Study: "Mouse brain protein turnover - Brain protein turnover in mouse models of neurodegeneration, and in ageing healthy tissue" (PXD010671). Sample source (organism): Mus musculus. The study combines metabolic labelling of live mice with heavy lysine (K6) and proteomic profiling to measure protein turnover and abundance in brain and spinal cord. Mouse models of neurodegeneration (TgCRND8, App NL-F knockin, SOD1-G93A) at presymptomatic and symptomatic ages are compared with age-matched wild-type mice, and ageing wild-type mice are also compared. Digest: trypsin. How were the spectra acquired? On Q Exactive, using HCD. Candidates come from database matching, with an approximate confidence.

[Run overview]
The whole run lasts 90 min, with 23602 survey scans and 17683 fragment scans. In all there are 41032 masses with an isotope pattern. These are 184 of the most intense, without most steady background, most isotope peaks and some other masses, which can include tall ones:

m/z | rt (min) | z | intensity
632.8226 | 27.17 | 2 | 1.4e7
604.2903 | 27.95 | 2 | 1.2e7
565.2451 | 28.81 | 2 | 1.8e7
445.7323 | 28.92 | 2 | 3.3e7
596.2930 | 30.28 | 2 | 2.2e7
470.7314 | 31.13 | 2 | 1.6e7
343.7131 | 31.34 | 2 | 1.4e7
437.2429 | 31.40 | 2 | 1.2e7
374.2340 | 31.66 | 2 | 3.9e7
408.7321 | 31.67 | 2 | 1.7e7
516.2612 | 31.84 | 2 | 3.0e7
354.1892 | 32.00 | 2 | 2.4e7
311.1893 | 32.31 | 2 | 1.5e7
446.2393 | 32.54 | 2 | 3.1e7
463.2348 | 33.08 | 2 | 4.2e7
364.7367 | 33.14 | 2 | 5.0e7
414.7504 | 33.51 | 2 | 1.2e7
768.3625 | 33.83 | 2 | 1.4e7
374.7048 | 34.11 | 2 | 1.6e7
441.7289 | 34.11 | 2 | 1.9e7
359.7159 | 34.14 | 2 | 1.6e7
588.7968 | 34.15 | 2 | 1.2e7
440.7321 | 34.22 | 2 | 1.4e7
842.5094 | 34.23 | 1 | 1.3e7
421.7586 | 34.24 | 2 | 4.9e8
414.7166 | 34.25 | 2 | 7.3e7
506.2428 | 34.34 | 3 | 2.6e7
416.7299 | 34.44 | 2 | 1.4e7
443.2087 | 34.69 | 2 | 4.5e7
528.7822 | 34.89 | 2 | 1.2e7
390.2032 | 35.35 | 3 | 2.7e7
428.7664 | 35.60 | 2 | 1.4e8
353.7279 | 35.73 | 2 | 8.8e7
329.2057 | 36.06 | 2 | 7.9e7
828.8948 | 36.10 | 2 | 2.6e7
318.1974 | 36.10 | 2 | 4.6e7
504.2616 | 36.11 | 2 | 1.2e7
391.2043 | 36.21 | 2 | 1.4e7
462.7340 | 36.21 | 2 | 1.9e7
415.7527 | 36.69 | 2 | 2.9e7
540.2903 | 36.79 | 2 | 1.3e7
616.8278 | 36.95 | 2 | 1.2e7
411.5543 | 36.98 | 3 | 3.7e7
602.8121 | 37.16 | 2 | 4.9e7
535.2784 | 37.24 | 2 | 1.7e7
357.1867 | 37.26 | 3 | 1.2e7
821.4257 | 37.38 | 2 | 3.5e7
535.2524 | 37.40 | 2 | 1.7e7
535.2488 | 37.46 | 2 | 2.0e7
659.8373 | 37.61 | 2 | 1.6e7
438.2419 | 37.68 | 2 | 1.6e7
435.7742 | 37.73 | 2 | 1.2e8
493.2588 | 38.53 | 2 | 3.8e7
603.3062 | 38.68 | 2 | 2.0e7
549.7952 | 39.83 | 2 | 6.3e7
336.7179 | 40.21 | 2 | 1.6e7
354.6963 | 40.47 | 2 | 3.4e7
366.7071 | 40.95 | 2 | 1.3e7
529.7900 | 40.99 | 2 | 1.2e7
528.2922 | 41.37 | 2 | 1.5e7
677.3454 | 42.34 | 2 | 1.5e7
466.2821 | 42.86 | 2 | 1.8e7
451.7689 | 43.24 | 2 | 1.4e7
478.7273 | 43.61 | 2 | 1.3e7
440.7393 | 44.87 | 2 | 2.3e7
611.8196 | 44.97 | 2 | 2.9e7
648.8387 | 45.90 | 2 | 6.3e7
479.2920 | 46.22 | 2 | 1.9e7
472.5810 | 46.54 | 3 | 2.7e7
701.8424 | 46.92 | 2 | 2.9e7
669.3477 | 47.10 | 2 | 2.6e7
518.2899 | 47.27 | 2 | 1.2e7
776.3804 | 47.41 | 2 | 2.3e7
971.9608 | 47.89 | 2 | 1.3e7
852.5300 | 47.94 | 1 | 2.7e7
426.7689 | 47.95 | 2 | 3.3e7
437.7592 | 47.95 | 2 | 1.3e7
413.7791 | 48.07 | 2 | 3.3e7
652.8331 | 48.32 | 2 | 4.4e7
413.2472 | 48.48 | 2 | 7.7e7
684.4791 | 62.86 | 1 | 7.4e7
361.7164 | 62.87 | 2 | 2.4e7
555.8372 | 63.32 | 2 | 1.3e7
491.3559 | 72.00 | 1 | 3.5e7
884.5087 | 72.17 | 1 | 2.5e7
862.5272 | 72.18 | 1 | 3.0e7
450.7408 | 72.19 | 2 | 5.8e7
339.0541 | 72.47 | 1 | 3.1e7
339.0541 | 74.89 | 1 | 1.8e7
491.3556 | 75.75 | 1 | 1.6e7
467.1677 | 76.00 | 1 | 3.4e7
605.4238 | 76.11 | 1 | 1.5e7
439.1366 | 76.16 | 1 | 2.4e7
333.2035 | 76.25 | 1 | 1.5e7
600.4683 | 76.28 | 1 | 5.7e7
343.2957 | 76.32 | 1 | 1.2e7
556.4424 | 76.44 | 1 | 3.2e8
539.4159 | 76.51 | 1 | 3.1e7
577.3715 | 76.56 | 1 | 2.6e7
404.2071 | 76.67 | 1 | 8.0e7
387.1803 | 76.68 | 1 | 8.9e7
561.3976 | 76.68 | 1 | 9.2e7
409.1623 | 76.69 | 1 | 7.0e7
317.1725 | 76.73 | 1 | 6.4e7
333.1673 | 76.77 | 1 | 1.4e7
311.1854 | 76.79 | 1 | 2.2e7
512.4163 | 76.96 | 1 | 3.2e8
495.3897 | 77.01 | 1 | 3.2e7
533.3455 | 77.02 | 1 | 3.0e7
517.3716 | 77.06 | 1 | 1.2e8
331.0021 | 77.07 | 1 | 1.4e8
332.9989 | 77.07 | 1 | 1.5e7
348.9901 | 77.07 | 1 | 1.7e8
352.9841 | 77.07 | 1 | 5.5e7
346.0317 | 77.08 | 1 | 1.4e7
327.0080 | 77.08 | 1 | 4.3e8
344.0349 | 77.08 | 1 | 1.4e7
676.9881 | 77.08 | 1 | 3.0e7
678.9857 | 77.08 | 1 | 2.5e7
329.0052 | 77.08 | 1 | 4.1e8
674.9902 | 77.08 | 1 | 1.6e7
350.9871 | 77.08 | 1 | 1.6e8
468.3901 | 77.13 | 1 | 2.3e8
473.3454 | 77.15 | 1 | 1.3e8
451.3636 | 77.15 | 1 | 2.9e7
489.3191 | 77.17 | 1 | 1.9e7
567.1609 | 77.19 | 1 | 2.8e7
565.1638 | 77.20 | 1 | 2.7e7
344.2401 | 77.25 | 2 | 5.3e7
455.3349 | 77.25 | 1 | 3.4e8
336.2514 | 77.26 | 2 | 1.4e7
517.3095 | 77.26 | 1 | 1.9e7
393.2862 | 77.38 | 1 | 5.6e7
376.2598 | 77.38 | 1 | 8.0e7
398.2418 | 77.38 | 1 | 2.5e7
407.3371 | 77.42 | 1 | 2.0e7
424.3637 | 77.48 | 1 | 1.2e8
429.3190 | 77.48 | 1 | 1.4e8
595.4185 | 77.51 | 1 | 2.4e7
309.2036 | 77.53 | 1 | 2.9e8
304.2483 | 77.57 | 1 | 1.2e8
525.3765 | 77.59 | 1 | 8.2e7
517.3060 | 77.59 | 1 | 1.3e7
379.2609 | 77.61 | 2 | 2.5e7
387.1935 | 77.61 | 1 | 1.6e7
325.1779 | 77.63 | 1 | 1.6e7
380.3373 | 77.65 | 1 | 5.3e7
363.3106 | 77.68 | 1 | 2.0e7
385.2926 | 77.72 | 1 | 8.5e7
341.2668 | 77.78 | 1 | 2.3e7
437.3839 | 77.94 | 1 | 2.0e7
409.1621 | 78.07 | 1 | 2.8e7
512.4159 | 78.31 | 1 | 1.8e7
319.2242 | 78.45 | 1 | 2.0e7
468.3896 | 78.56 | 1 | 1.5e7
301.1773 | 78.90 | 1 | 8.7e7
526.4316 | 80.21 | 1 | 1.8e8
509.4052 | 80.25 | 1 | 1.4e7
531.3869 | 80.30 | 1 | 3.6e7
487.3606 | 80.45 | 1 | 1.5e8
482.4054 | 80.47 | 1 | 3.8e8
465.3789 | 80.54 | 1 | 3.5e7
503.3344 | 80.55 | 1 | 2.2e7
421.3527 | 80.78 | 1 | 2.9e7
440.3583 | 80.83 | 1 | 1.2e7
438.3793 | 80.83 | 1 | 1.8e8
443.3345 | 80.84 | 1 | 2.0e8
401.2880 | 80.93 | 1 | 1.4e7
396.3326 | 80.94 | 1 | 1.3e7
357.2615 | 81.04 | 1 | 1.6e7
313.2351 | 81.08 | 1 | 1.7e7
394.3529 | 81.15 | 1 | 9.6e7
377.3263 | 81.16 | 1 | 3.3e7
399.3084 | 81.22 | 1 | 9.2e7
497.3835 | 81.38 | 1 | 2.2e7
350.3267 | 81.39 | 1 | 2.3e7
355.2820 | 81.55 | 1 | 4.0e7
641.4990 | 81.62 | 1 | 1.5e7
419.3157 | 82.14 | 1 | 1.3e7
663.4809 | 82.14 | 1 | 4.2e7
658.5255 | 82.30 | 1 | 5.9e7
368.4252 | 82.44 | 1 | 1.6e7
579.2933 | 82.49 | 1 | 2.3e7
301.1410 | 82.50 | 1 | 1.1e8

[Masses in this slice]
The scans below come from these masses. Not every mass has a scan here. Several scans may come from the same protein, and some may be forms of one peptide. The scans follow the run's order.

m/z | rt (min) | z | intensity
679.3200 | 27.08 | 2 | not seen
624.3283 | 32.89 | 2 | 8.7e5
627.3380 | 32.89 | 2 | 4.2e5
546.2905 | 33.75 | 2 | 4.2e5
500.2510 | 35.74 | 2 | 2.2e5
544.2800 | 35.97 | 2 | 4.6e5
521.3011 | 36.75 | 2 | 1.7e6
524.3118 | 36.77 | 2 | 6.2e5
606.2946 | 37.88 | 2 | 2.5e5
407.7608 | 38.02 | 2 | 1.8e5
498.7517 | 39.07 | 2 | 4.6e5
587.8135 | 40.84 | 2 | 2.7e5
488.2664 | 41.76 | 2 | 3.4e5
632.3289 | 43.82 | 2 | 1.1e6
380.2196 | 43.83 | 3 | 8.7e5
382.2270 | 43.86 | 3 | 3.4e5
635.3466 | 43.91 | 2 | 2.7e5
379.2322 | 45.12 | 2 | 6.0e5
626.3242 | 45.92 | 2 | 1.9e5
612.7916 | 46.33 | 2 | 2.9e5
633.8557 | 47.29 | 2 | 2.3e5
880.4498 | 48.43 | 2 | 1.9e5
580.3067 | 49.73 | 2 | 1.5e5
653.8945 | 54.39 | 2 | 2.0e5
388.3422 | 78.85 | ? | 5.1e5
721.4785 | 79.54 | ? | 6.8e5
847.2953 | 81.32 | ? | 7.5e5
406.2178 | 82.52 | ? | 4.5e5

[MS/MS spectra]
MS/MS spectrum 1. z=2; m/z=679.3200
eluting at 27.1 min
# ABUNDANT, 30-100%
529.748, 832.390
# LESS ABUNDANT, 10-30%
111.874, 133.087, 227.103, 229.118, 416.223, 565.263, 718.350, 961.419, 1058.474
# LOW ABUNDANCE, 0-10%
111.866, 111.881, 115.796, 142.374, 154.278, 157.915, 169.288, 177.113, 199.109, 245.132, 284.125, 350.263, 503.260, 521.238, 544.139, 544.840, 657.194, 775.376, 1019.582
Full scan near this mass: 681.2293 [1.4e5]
Peak labels:
- y12++, 529.75
- y10+, 832.39
- y11+, 961.42
- y13++, 565.26
- internal PE, 227.10
- y12+, 1058.47
- b2+, 229.12
- y8+, 718.35
- y4+, 416.22
- y9+, 775.38
- y12-NH3++, 521.24
- y5+, 503.26
- internal PE-CO, 199.11
- internal DAP, 284.13
Ranking: {"LDAPEGGGGTSPSGR": "99%"}

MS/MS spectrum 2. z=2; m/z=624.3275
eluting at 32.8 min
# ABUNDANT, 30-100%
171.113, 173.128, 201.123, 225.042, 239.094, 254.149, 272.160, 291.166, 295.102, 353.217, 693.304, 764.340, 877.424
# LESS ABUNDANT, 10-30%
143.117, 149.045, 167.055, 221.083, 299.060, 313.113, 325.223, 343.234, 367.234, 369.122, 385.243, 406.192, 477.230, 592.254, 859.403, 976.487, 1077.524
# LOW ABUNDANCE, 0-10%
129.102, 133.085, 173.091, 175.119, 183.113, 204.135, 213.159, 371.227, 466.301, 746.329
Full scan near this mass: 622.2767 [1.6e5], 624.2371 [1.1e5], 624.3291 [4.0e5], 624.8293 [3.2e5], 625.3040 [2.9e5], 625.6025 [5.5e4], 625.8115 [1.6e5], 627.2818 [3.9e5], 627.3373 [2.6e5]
Peak labels:
- y8+, 764.34
- y9+, 877.42
- b3-H2O+, 254.15
- b2+, 171.11
- b3+, 272.16
- y7+, 693.30
- internal TV-CO, 173.13
- internal TV, 201.12
- b4-H2O+, 353.22
- y3+, 291.17
- a2+, 143.12
- y5+, 477.23
- y10+, 976.49
- y6+, 592.25
- y4+, 406.19
- internal ATVL, 385.24
- a4+, 343.23
- b4+, 371.23
- y8-H2O+, 746.33
- y1-H2O+, 129.10
- b5-H2O+, 466.30
- internal TV-H2O, 183.11
- internal VL, 213.16
- internal AT, 173.09
- y2+, 204.14
Ranking: {"VATVLATDADSGK": "99%"}

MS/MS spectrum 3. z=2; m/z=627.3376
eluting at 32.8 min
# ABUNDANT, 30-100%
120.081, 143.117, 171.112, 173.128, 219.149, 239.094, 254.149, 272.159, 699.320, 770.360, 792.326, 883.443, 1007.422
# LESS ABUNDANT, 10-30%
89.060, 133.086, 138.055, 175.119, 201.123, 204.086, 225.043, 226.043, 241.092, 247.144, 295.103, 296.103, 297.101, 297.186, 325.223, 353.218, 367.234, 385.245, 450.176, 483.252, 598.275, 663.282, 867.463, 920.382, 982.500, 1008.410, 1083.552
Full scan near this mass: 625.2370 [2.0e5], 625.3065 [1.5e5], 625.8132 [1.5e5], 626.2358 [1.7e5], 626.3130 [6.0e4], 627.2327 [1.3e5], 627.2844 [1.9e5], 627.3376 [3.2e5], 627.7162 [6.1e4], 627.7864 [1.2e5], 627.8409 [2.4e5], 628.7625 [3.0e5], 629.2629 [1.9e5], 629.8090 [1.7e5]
Against scan 2, this peptide measures about 6.02 Da heavier. Recurring here: that scan's b2+ and b3+. Moved by the same mass: that scan's y3+ to 297.19, y5+ to 483.25, y6+ to 598.28, y7+ to 699.32, y8+ to 770.36.
Peak labels:
- y9+, 883.44
- y8+, 770.36
- b3-H2O+, 254.15
- y7+, 699.32
- b3+, 272.16
- b2+, 171.11
- internal TV-CO, 173.13
- a2+, 143.12
- y3+, 297.19
- b4-H2O+, 353.22
- internal TV, 201.12
- y5+, 483.25
- internal ATVL, 385.25
- y11+, 1083.55
- y6+, 598.28
Ranking: {"VATVLATDADSGK[+6.0201]": "99%"}

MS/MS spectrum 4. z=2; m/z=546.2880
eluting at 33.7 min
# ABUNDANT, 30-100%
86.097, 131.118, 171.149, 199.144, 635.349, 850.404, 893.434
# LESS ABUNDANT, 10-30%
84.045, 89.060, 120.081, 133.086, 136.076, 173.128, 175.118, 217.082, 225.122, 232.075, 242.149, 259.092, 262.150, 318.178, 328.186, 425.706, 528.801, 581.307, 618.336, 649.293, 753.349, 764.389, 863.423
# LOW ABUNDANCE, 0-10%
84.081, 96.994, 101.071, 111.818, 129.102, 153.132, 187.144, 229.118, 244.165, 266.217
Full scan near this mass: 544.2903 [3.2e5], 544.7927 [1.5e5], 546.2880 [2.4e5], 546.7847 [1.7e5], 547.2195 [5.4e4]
Peak labels:
- a2+, 171.15
- y5+, 635.35
- y7+, 893.43
- b2+, 199.14
- y1+, 175.12
- y5++, 318.18
- y6+, 764.39
- imm Y, 136.08
- imm E-H2O, 84.05
- b3+, 328.19
- internal EE, 259.09
- internal VE, 229.12
Ranking: {"VVEEPYTVR": "99%"}

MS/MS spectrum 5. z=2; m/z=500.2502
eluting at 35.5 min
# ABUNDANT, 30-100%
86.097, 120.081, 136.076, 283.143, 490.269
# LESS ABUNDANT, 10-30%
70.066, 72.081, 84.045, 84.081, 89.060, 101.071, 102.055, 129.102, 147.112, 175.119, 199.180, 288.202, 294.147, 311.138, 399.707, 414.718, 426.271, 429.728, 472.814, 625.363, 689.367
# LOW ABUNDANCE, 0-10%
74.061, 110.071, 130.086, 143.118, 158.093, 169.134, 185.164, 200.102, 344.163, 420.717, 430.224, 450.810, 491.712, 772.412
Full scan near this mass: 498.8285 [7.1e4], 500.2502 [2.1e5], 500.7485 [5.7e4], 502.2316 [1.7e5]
Peak labels:
- imm Y, 136.08
- a2+, 283.14
- imm F, 120.08
- y4+, 490.27
- imm P, 70.07
- imm V, 72.08
- imm K-NH3, 84.08
- y1+, 147.11
- y6+, 689.37
- y6-CH4SO+, 625.36
- b2+, 311.14
- y4-CH4SO+, 426.27
- y1-H2O+, 129.10
- imm Q-NH3, 84.05
- y2+, 294.15
- imm Q, 101.07
- y1-NH3+, 130.09
- internal AQ, 200.10
- internal PVM[+15.9949], 344.16
Ranking: {"YFAQPVM[+15.9949]K": "95%"}

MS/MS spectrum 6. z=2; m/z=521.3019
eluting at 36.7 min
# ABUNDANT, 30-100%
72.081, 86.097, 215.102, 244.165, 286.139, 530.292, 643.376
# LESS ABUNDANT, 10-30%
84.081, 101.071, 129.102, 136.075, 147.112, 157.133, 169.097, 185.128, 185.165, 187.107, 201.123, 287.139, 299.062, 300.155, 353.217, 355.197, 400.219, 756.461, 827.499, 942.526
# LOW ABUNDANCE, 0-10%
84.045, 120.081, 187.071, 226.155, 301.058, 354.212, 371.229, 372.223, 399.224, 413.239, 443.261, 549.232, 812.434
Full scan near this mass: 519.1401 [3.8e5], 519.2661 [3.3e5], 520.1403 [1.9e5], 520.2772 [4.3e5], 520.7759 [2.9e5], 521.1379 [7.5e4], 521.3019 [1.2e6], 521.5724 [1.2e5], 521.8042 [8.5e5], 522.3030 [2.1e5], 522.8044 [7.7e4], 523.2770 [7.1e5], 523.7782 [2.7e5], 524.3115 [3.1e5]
Peak labels:
- imm V, 72.08
- b2+, 215.10
- b3+, 286.14
- y2+, 244.17
- y6+, 643.38
- imm L/I, 86.10
- y5+, 530.29
- a2+, 187.11
- y8+, 827.50
- internal DAL, 300.16
- y7+, 756.46
- imm K-NH3, 84.08
- internal LS, 201.12
- y9+, 942.53
- internal AL-CO, 157.13
- y1+, 147.11
- imm Q, 101.07
- y1-H2O+, 129.10
- y3-NH3+, 355.20
- internal AL, 185.13
- internal LSAQ, 400.22
- y4+, 443.26
- y2-H2O+, 226.16
- y3-H2O+, 354.21
- a4+, 371.23
- imm Q-NH3, 84.05
- y3+, 372.22
- b4+, 399.22
- internal DALL, 413.24
- internal DA, 187.07
Ranking: {"VDALLSAQPK": "99%"}

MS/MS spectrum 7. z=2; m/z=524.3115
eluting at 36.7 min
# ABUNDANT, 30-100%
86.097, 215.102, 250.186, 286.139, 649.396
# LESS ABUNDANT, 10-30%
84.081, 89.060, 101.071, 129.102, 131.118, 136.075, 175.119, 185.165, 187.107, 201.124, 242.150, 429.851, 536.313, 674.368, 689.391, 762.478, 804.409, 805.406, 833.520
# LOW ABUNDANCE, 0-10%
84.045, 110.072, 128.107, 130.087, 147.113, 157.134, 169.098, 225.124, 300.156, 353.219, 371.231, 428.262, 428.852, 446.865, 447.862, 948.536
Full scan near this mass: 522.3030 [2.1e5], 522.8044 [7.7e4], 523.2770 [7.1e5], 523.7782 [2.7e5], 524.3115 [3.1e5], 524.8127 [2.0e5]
Against scan 6, this peptide measures about 6.02 Da heavier. Shared peaks include that scan's b2+ and b3+. Shifted by that mass: that scan's y2+ to 250.19, y5+ to 536.31, y6+ to 649.40, y7+ to 762.48, y8+ to 833.52.
Peak labels:
- imm L/I, 86.10
- b2+, 215.10
- y2+, 250.19
- b3+, 286.14
- y6+, 649.40
- y5+, 536.31
- a2+, 187.11
- imm Q, 101.07
- internal LS, 201.12
- y7+, 762.48
- y8+, 833.52
- internal DAL, 300.16
- imm Q-NH3, 84.05
- y9+, 948.54
Ranking: {"VDALLSAQPK[+6.0201]": "99%"}

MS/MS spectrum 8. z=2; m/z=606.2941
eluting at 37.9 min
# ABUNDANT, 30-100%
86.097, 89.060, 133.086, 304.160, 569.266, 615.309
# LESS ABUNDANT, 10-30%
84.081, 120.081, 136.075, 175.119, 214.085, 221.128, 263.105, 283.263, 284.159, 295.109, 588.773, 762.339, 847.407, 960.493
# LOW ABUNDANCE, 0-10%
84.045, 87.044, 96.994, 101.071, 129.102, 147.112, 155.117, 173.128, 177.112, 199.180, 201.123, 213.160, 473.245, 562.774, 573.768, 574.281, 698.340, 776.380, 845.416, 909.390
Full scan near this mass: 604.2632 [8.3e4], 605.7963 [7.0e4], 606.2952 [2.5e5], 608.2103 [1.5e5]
Peak labels:
- y5+, 615.31
- imm L/I, 86.10
- y2+, 304.16
- y1+, 175.12
- imm F, 120.08
- b3-H2O+, 284.16
- y6+, 762.34
- internal FM[+15.9949], 295.11
- y7-CH4SO+, 845.42
- y6-CH4SO+, 698.34
- a2+, 173.13
- imm E-H2O, 84.05
- b2+, 201.12
Ranking: {"LSTFM[+15.9949]PVDER at M+1": "99%"}

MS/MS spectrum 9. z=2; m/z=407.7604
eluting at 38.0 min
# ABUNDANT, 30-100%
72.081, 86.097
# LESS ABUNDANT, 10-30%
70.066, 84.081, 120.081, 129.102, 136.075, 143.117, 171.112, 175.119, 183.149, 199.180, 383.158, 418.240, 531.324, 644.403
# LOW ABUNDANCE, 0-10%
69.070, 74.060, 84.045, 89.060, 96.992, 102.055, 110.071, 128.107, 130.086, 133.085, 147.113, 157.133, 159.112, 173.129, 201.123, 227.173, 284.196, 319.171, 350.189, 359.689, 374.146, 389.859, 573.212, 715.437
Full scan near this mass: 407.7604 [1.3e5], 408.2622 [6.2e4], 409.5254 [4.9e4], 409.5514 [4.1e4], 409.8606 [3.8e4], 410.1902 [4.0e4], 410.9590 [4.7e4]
Peak labels:
- imm L/I, 86.10
- imm V, 72.08
- y5+, 531.32
- b2+, 171.11
- y4+, 418.24
- a2+, 143.12
- y6+, 644.40
- y1+, 175.12
- internal IL-CO, 199.18
- y3+, 319.17
- y7+, 715.44
- b3+, 284.20
- internal IL, 227.17
Ranking: {"VAILVSGR": "99%"}

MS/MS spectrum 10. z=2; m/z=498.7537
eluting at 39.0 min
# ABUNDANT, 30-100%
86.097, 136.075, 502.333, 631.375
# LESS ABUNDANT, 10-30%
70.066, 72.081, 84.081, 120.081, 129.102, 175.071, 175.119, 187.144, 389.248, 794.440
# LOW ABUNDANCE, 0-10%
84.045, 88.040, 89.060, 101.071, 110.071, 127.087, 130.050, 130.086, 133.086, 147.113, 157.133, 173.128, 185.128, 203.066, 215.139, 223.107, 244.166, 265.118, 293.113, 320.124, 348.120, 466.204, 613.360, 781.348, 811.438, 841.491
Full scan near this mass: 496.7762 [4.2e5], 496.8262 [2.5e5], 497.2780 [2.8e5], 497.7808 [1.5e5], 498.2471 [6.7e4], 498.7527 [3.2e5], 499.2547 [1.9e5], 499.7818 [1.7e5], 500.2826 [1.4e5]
Peak labels:
- imm Y, 136.08
- imm L/I, 86.10
- y4+, 502.33
- y5+, 631.38
- a2+, 175.07
- y1+, 175.12
- y6+, 794.44
- y3+, 389.25
- internal LT-CO, 187.14
- internal YE-CO, 265.12
- internal LT, 215.14
- b3-H2O+, 348.12
- internal YE, 293.11
- b2+, 203.07
- a1+, 88.04
- y5-H2O+, 613.36
- imm E-H2O, 84.05
Ranking: {"DSYELTLR": "99%"}

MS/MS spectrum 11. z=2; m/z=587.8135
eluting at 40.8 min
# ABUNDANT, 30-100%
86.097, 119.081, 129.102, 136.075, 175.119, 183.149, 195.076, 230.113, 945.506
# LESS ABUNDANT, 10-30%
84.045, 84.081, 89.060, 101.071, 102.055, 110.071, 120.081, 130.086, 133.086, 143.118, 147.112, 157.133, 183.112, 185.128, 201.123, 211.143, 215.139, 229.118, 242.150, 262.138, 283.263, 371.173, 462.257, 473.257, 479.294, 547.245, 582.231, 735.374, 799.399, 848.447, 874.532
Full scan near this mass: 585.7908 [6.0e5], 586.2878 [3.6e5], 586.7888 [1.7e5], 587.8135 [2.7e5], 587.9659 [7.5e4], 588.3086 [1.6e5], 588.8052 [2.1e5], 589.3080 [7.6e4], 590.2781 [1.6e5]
Peak labels:
- imm L/I, 86.10
- y8+, 945.51
- b2+, 230.11
- y1-H2O+, 129.10
- y1+, 147.11
- y6+, 735.37
- imm Q-NH3, 84.05
- imm K-NH3, 84.08
- y8++, 473.26
- y2+, 262.14
- y4+, 462.26
- y1-NH3+, 130.09
- internal PIC[+57.0215], 371.17
- y7+, 848.45
- imm Q, 101.07
Ranking: {"TQPIC[+57.0215]LSLDK": "99%"}

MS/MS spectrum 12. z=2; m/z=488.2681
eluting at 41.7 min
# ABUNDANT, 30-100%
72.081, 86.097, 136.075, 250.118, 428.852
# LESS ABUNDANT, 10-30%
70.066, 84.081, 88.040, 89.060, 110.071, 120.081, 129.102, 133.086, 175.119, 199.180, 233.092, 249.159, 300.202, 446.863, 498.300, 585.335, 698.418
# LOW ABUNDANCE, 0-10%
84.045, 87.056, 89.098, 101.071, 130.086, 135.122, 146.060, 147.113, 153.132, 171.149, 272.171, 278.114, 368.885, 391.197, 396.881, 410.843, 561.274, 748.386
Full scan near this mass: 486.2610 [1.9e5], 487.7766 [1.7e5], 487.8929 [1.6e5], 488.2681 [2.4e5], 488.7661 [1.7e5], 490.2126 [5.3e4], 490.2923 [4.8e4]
Peak labels:
- imm L/I, 86.10
- imm Y, 136.08
- a2+, 250.12
- imm P, 70.07
- y5+, 585.34
- y6+, 698.42
- y4+, 498.30
- imm F, 120.08
- y2+, 300.20
- a1+, 87.06
- y1+, 153.13
- b2+, 278.11
- y1-H2O+, 135.12
- b3+, 391.20
Ranking: {"NYLSPTFK[+6.0201]": "99%"}

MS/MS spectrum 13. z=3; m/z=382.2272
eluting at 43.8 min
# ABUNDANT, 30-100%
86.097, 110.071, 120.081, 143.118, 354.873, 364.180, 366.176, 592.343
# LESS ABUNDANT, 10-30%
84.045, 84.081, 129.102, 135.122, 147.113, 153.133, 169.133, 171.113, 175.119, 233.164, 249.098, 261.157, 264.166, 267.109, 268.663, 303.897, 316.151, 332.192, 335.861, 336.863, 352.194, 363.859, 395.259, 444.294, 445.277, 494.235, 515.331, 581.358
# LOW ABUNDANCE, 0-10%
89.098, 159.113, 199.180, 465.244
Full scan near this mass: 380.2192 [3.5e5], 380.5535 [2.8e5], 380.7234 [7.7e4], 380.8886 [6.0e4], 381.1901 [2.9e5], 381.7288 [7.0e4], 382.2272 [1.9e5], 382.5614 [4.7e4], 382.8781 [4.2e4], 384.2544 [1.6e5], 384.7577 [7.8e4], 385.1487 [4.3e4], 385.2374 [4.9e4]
Peak labels:
- imm L/I, 86.10
- imm H, 110.07
- b3+, 366.18
- y1+, 153.13
- imm E-H2O, 84.05
- y5+, 581.36
- y3+, 395.26
- y1-H2O+, 135.12
- y2-H2O+, 264.17
- b4+, 465.24
Ranking: {"VEHVVSVLEK[+6.0201]": "75%"}

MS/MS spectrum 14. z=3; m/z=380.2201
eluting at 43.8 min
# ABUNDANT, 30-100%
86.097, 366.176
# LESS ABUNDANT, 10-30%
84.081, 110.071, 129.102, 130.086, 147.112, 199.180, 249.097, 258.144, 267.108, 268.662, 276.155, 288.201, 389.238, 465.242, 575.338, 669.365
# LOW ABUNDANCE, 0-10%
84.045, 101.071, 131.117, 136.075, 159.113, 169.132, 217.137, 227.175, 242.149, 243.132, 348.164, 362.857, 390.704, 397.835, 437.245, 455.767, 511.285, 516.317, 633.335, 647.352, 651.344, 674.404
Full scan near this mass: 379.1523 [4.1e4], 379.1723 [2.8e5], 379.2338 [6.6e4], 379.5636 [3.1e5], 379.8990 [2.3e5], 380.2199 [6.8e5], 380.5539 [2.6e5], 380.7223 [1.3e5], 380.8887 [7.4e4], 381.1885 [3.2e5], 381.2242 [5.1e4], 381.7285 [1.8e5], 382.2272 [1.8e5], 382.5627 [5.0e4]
Peak labels:
- imm L/I, 86.10
- b3+, 366.18
- y1+, 147.11
- y3+, 389.24
- y1-H2O+, 129.10
- y5+, 575.34
- y2-H2O+, 258.14
- imm K-NH3, 84.08
- y1-NH3+, 130.09
- b4+, 465.24
- y2+, 276.16
- imm H, 110.07
- internal EH-H2O, 249.10
- internal EH, 267.11
- y6+, 674.40
- b3-H2O+, 348.16
- y9-H2O++, 511.29
- b6-H2O+, 633.34
- b6+, 651.34
- imm E-H2O, 84.05
- internal LE, 243.13
- y8++, 455.77
Ranking: {"VEHVVSVLEK": "99%"}

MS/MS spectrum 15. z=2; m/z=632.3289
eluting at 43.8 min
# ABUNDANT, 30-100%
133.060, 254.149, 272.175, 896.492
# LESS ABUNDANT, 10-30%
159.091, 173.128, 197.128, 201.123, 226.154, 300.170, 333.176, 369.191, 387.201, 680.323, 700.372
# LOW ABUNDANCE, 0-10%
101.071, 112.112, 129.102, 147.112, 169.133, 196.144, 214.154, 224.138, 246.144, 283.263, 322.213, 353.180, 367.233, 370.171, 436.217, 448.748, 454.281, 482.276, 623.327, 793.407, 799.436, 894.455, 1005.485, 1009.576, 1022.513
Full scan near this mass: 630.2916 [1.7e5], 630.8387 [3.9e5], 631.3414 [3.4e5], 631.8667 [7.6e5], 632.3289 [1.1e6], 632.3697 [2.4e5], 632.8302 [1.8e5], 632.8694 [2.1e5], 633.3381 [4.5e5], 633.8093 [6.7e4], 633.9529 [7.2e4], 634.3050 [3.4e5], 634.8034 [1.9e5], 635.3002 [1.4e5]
Peak labels:
- y5+, 680.32
- a2+, 214.15
- a1+, 101.07
- prec-H2O++, 623.33
- y7+, 894.46
- b2-H2O+, 224.14
- y6+, 793.41
- y8-NH3+, 1005.49
- b3-NH3+, 353.18
- y1-H2O+, 129.10
- y1+, 147.11
- y8+, 1022.51
Ranking: {"QLQTLFQEEK": "90%"}

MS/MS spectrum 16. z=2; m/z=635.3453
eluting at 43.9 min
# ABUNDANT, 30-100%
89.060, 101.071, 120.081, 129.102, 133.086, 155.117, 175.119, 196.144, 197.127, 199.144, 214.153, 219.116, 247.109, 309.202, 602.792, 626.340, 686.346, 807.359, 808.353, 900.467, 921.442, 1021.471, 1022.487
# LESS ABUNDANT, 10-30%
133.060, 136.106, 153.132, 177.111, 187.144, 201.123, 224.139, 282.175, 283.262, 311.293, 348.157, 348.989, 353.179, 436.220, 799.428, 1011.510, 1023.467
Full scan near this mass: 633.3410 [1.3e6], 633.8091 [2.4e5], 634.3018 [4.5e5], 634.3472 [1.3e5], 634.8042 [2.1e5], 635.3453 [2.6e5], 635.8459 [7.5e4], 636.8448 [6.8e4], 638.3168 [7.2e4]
Compared with scan 15, the neutral mass is about 6.03 Da heavier. Shifted by that mass: that scan's y5+ to 686.35, y6+ to 799.43, y7+ to 900.47.
Peak labels:
- prec-H2O++, 626.34
- a2+, 214.15
- y5+, 686.35
- a1+, 101.07
- y7+, 900.47
- imm F, 120.08
- b2-H2O+, 224.14
- y1+, 153.13
- y2+, 282.18
- y6+, 799.43
- b3-NH3+, 353.18
- y8-NH3+, 1011.51
- y1-NH3+, 136.11
Ranking: {"QLQTLFQEEK[+6.0201]": "99%"}

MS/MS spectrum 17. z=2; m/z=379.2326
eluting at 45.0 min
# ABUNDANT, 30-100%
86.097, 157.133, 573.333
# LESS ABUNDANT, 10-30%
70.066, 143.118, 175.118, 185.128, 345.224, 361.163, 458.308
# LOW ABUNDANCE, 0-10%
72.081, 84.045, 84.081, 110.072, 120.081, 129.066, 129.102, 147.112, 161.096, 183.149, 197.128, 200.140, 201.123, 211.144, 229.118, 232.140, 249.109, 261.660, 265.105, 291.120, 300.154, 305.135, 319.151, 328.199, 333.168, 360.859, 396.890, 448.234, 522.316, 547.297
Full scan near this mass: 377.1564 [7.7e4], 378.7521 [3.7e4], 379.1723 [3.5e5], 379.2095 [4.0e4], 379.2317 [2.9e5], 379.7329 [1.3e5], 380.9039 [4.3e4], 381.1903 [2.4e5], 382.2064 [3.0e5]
Peak labels:
- imm L/I, 86.10
- a2+, 157.13
- y5+, 573.33
- y4+, 458.31
- b2+, 185.13
- y3+, 345.22
- y1+, 175.12
- b3+, 300.15
- y2+, 232.14
- internal LD, 229.12
- internal LD-CO, 201.12
- y3-NH3+, 328.20
Ranking: {"ALDLLGR": "98%"}

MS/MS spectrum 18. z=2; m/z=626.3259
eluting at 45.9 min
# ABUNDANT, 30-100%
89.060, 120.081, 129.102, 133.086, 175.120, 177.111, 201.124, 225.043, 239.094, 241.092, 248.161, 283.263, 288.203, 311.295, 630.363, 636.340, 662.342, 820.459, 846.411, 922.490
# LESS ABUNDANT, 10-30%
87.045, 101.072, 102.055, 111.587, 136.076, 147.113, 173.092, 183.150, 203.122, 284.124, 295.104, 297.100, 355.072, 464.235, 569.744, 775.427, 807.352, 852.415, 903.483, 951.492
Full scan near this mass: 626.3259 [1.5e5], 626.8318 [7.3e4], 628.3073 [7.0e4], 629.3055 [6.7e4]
Peak labels:
- y6+, 662.34
- y1+, 175.12
- imm F, 120.08
- y8+, 922.49
- y2+, 288.20
- b2+, 201.12
- imm E, 102.06
- y7+, 775.43
Ranking: {"LSEFLSSAEIR": "90%"}

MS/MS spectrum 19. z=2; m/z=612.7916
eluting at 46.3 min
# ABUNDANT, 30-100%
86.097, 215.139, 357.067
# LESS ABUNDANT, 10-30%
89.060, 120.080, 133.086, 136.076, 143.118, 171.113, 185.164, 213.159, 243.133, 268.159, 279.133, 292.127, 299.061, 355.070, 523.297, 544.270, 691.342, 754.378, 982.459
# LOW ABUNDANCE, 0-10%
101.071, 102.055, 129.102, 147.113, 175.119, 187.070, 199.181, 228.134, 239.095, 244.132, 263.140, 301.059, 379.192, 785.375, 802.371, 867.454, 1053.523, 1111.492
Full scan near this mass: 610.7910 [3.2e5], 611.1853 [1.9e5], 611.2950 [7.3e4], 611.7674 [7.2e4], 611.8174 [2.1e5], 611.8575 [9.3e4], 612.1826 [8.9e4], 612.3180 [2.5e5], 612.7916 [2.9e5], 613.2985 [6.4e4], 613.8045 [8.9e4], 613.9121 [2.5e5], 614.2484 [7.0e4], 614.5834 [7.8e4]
Peak labels:
- imm L/I, 86.10
- a2+, 215.14
- b2+, 243.13
- y7+, 982.46
- y5+, 691.34
- imm Y, 136.08
- y2+, 268.16
- internal YQ, 292.13
- y4+, 544.27
- imm F, 120.08
- y6-NH3+, 802.37
- y3-H2O+, 379.19
- y8+, 1111.49
- imm E, 102.06
- imm Q, 101.07
Ranking: {"IEYQFFEDK[+6.0201]": "99%"}

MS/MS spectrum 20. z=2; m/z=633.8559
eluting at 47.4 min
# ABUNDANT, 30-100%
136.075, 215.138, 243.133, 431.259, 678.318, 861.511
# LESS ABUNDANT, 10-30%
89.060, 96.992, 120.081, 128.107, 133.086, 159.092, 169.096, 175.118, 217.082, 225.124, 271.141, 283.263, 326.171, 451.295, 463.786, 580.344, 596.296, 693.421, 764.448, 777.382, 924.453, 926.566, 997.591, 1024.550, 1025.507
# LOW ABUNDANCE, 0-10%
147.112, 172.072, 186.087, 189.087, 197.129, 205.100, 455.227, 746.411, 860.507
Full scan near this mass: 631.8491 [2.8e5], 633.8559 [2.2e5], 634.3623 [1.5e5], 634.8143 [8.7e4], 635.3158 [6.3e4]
Peak labels:
- imm Y, 136.08
- y8+, 861.51
- a2+, 215.14
- b2+, 243.13
- y8++, 431.26
- y6+, 693.42
- internal PA, 169.10
- b2-H2O+, 225.12
- y4+, 451.30
- internal GQ, 186.09
Ranking: {"ELYPALEGQLK[+6.0201]": "99%"}

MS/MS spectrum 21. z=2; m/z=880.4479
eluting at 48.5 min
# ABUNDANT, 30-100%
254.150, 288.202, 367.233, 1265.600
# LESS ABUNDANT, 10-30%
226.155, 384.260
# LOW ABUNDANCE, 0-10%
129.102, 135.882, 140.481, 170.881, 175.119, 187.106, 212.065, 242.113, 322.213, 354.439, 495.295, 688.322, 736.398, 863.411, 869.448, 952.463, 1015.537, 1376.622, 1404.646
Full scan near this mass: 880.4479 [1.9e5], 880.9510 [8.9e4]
Peak labels:
- b2+, 254.15
- y11+, 1265.60
- y2+, 288.20
- b3+, 367.23
- a2+, 226.16
- b4+, 495.30
- y12-H2O++, 688.32
- y12-NH3+, 1376.62
- y8+, 952.46
- y6+, 736.40
- y1+, 175.12
Ranking: {"[+26.0157]-LNIQPSETDYAVDIR": "85%"}

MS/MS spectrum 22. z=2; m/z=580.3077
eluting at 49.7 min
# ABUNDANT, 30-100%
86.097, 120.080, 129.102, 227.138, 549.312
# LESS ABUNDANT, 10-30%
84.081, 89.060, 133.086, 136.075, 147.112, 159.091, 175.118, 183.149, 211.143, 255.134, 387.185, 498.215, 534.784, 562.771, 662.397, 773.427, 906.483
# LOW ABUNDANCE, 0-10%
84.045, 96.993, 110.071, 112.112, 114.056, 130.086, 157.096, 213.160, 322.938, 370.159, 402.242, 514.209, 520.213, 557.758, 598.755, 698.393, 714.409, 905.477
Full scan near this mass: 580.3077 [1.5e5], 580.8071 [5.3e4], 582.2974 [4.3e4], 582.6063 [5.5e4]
Peak labels:
- imm L/I, 86.10
- y4+, 549.31
- imm F, 120.08
- a2+, 227.14
- y5+, 662.40
- b4+, 498.22
- b2+, 255.13
- y1+, 175.12
- y6-NH3+, 773.43
- y7+ isotope, 906.48
- y7+, 905.48
- y3+, 402.24
- b3+, 370.16
- a1+, 112.11
- imm Q-NH3, 84.05
Ranking: {"[+26.0157]-LDDQIFLNR": "90%"}

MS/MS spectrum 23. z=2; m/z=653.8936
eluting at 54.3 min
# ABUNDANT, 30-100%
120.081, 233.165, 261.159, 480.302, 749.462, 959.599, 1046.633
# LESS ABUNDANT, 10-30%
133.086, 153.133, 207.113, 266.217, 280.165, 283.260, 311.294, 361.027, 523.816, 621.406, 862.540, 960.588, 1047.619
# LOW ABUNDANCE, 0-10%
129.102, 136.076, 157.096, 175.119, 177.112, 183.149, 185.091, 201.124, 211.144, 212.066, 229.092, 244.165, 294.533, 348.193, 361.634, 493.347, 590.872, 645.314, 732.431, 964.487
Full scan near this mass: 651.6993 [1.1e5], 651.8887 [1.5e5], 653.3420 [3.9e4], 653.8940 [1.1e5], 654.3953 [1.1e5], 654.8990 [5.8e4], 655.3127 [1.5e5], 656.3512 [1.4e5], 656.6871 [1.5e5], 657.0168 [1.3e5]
Peak labels:
- a2+, 233.17
- imm F, 120.08
- b2+, 261.16
- y8+, 959.60
- y9+, 1046.63
- y8++, 480.30
- y6+, 749.46
- y9++, 523.82
- y7+, 862.54
- y1+, 153.13
- y5+, 621.41
- y2+, 266.22
- internal PL-CO, 183.15
- y6-NH3+, 732.43
- b3+, 348.19
- internal PL, 211.14
- internal LS, 201.12
- y4+, 493.35
- internal SP-CO, 157.10
- internal SP, 185.09
Ranking: {"FLSPLQQNLLK[+6.0201]": "99%"}

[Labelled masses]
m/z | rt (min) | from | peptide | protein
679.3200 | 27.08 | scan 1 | LDAPEGGGGTSPSGR | Pcdh7
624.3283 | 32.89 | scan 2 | VATVLATDADSGK | Pcdh7
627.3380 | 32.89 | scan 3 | VATVLATDADSGK[+6.0201] | Pcdh7
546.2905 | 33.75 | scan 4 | VVEEPYTVR | Cluh
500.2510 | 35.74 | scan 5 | YFAQPVM[+15.9949]K | a variant or close relative of Rptor
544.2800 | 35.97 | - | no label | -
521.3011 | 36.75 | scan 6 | VDALLSAQPK | Uggt1
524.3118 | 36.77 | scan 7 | VDALLSAQPK[+6.0201] | Uggt1
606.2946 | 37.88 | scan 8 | LSTFM[+15.9949]PVDER at M+1 | Pcdh7
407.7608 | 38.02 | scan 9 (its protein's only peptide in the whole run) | VAILVSGR | Abca8b (rests on one peptide)
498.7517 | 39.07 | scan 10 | DSYELTLR | Pcdh7
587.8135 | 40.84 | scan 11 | TQPIC[+57.0215]LSLDK | Bltp3b
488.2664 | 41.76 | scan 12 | NYLSPTFK[+6.0201] | Uggt1
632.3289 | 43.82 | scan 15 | QLQTLFQEEK | Uggt1
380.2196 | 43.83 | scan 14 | VEHVVSVLEK | Uggt1
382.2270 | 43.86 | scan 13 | VEHVVSVLEK[+6.0201] (uncertain) | Uggt1, if the peptide is right
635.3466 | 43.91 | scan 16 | QLQTLFQEEK[+6.0201] | Uggt1
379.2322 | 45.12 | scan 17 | ALDLLGR | Rptor (or a close relative)
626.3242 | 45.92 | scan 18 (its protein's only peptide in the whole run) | LSEFLSSAEIR | Abcc8 (rests on one peptide)
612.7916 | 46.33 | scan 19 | IEYQFFEDK[+6.0201] | Uggt1
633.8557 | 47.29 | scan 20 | ELYPALEGQLK[+6.0201] | Uggt1
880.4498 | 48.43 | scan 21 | [+26.0157]-LNIQPSETDYAVDIR | Uggt1
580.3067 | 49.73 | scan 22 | [+26.0157]-LDDQIFLNR | Rptor
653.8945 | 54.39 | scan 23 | FLSPLQQNLLK[+6.0201] | Uggt1
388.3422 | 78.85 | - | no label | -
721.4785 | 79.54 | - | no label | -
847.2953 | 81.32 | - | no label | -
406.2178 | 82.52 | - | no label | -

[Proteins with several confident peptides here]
- Scans 1, 2, 3, 8 and 10: 4 peptides of Protocadherin 7 (Pcdh7, A0A0A6YY83). These scans cover residues 226-240, 272-279, 554-566 and 1174-1183 of its 1255 residues.
- Scans 5, 17 and 22: 3 peptides of Regulatory-associated protein of mTOR (Rptor, Q8K4Q0) or of its close relatives.
- Scans 6, 7, 12, 14, 15, 16, 19, 20, 21 and 23: 8 peptides of UDP-glucose:glycoprotein glucosyltransferase 1 (Uggt1, Q6P5E4). These scans cover residues 109-119, 292-302, 440-454, 586-595, 950-959, 964-972, 1293-1300 and 1522-1531 of its 1551 residues. Scan 13 may belong here too.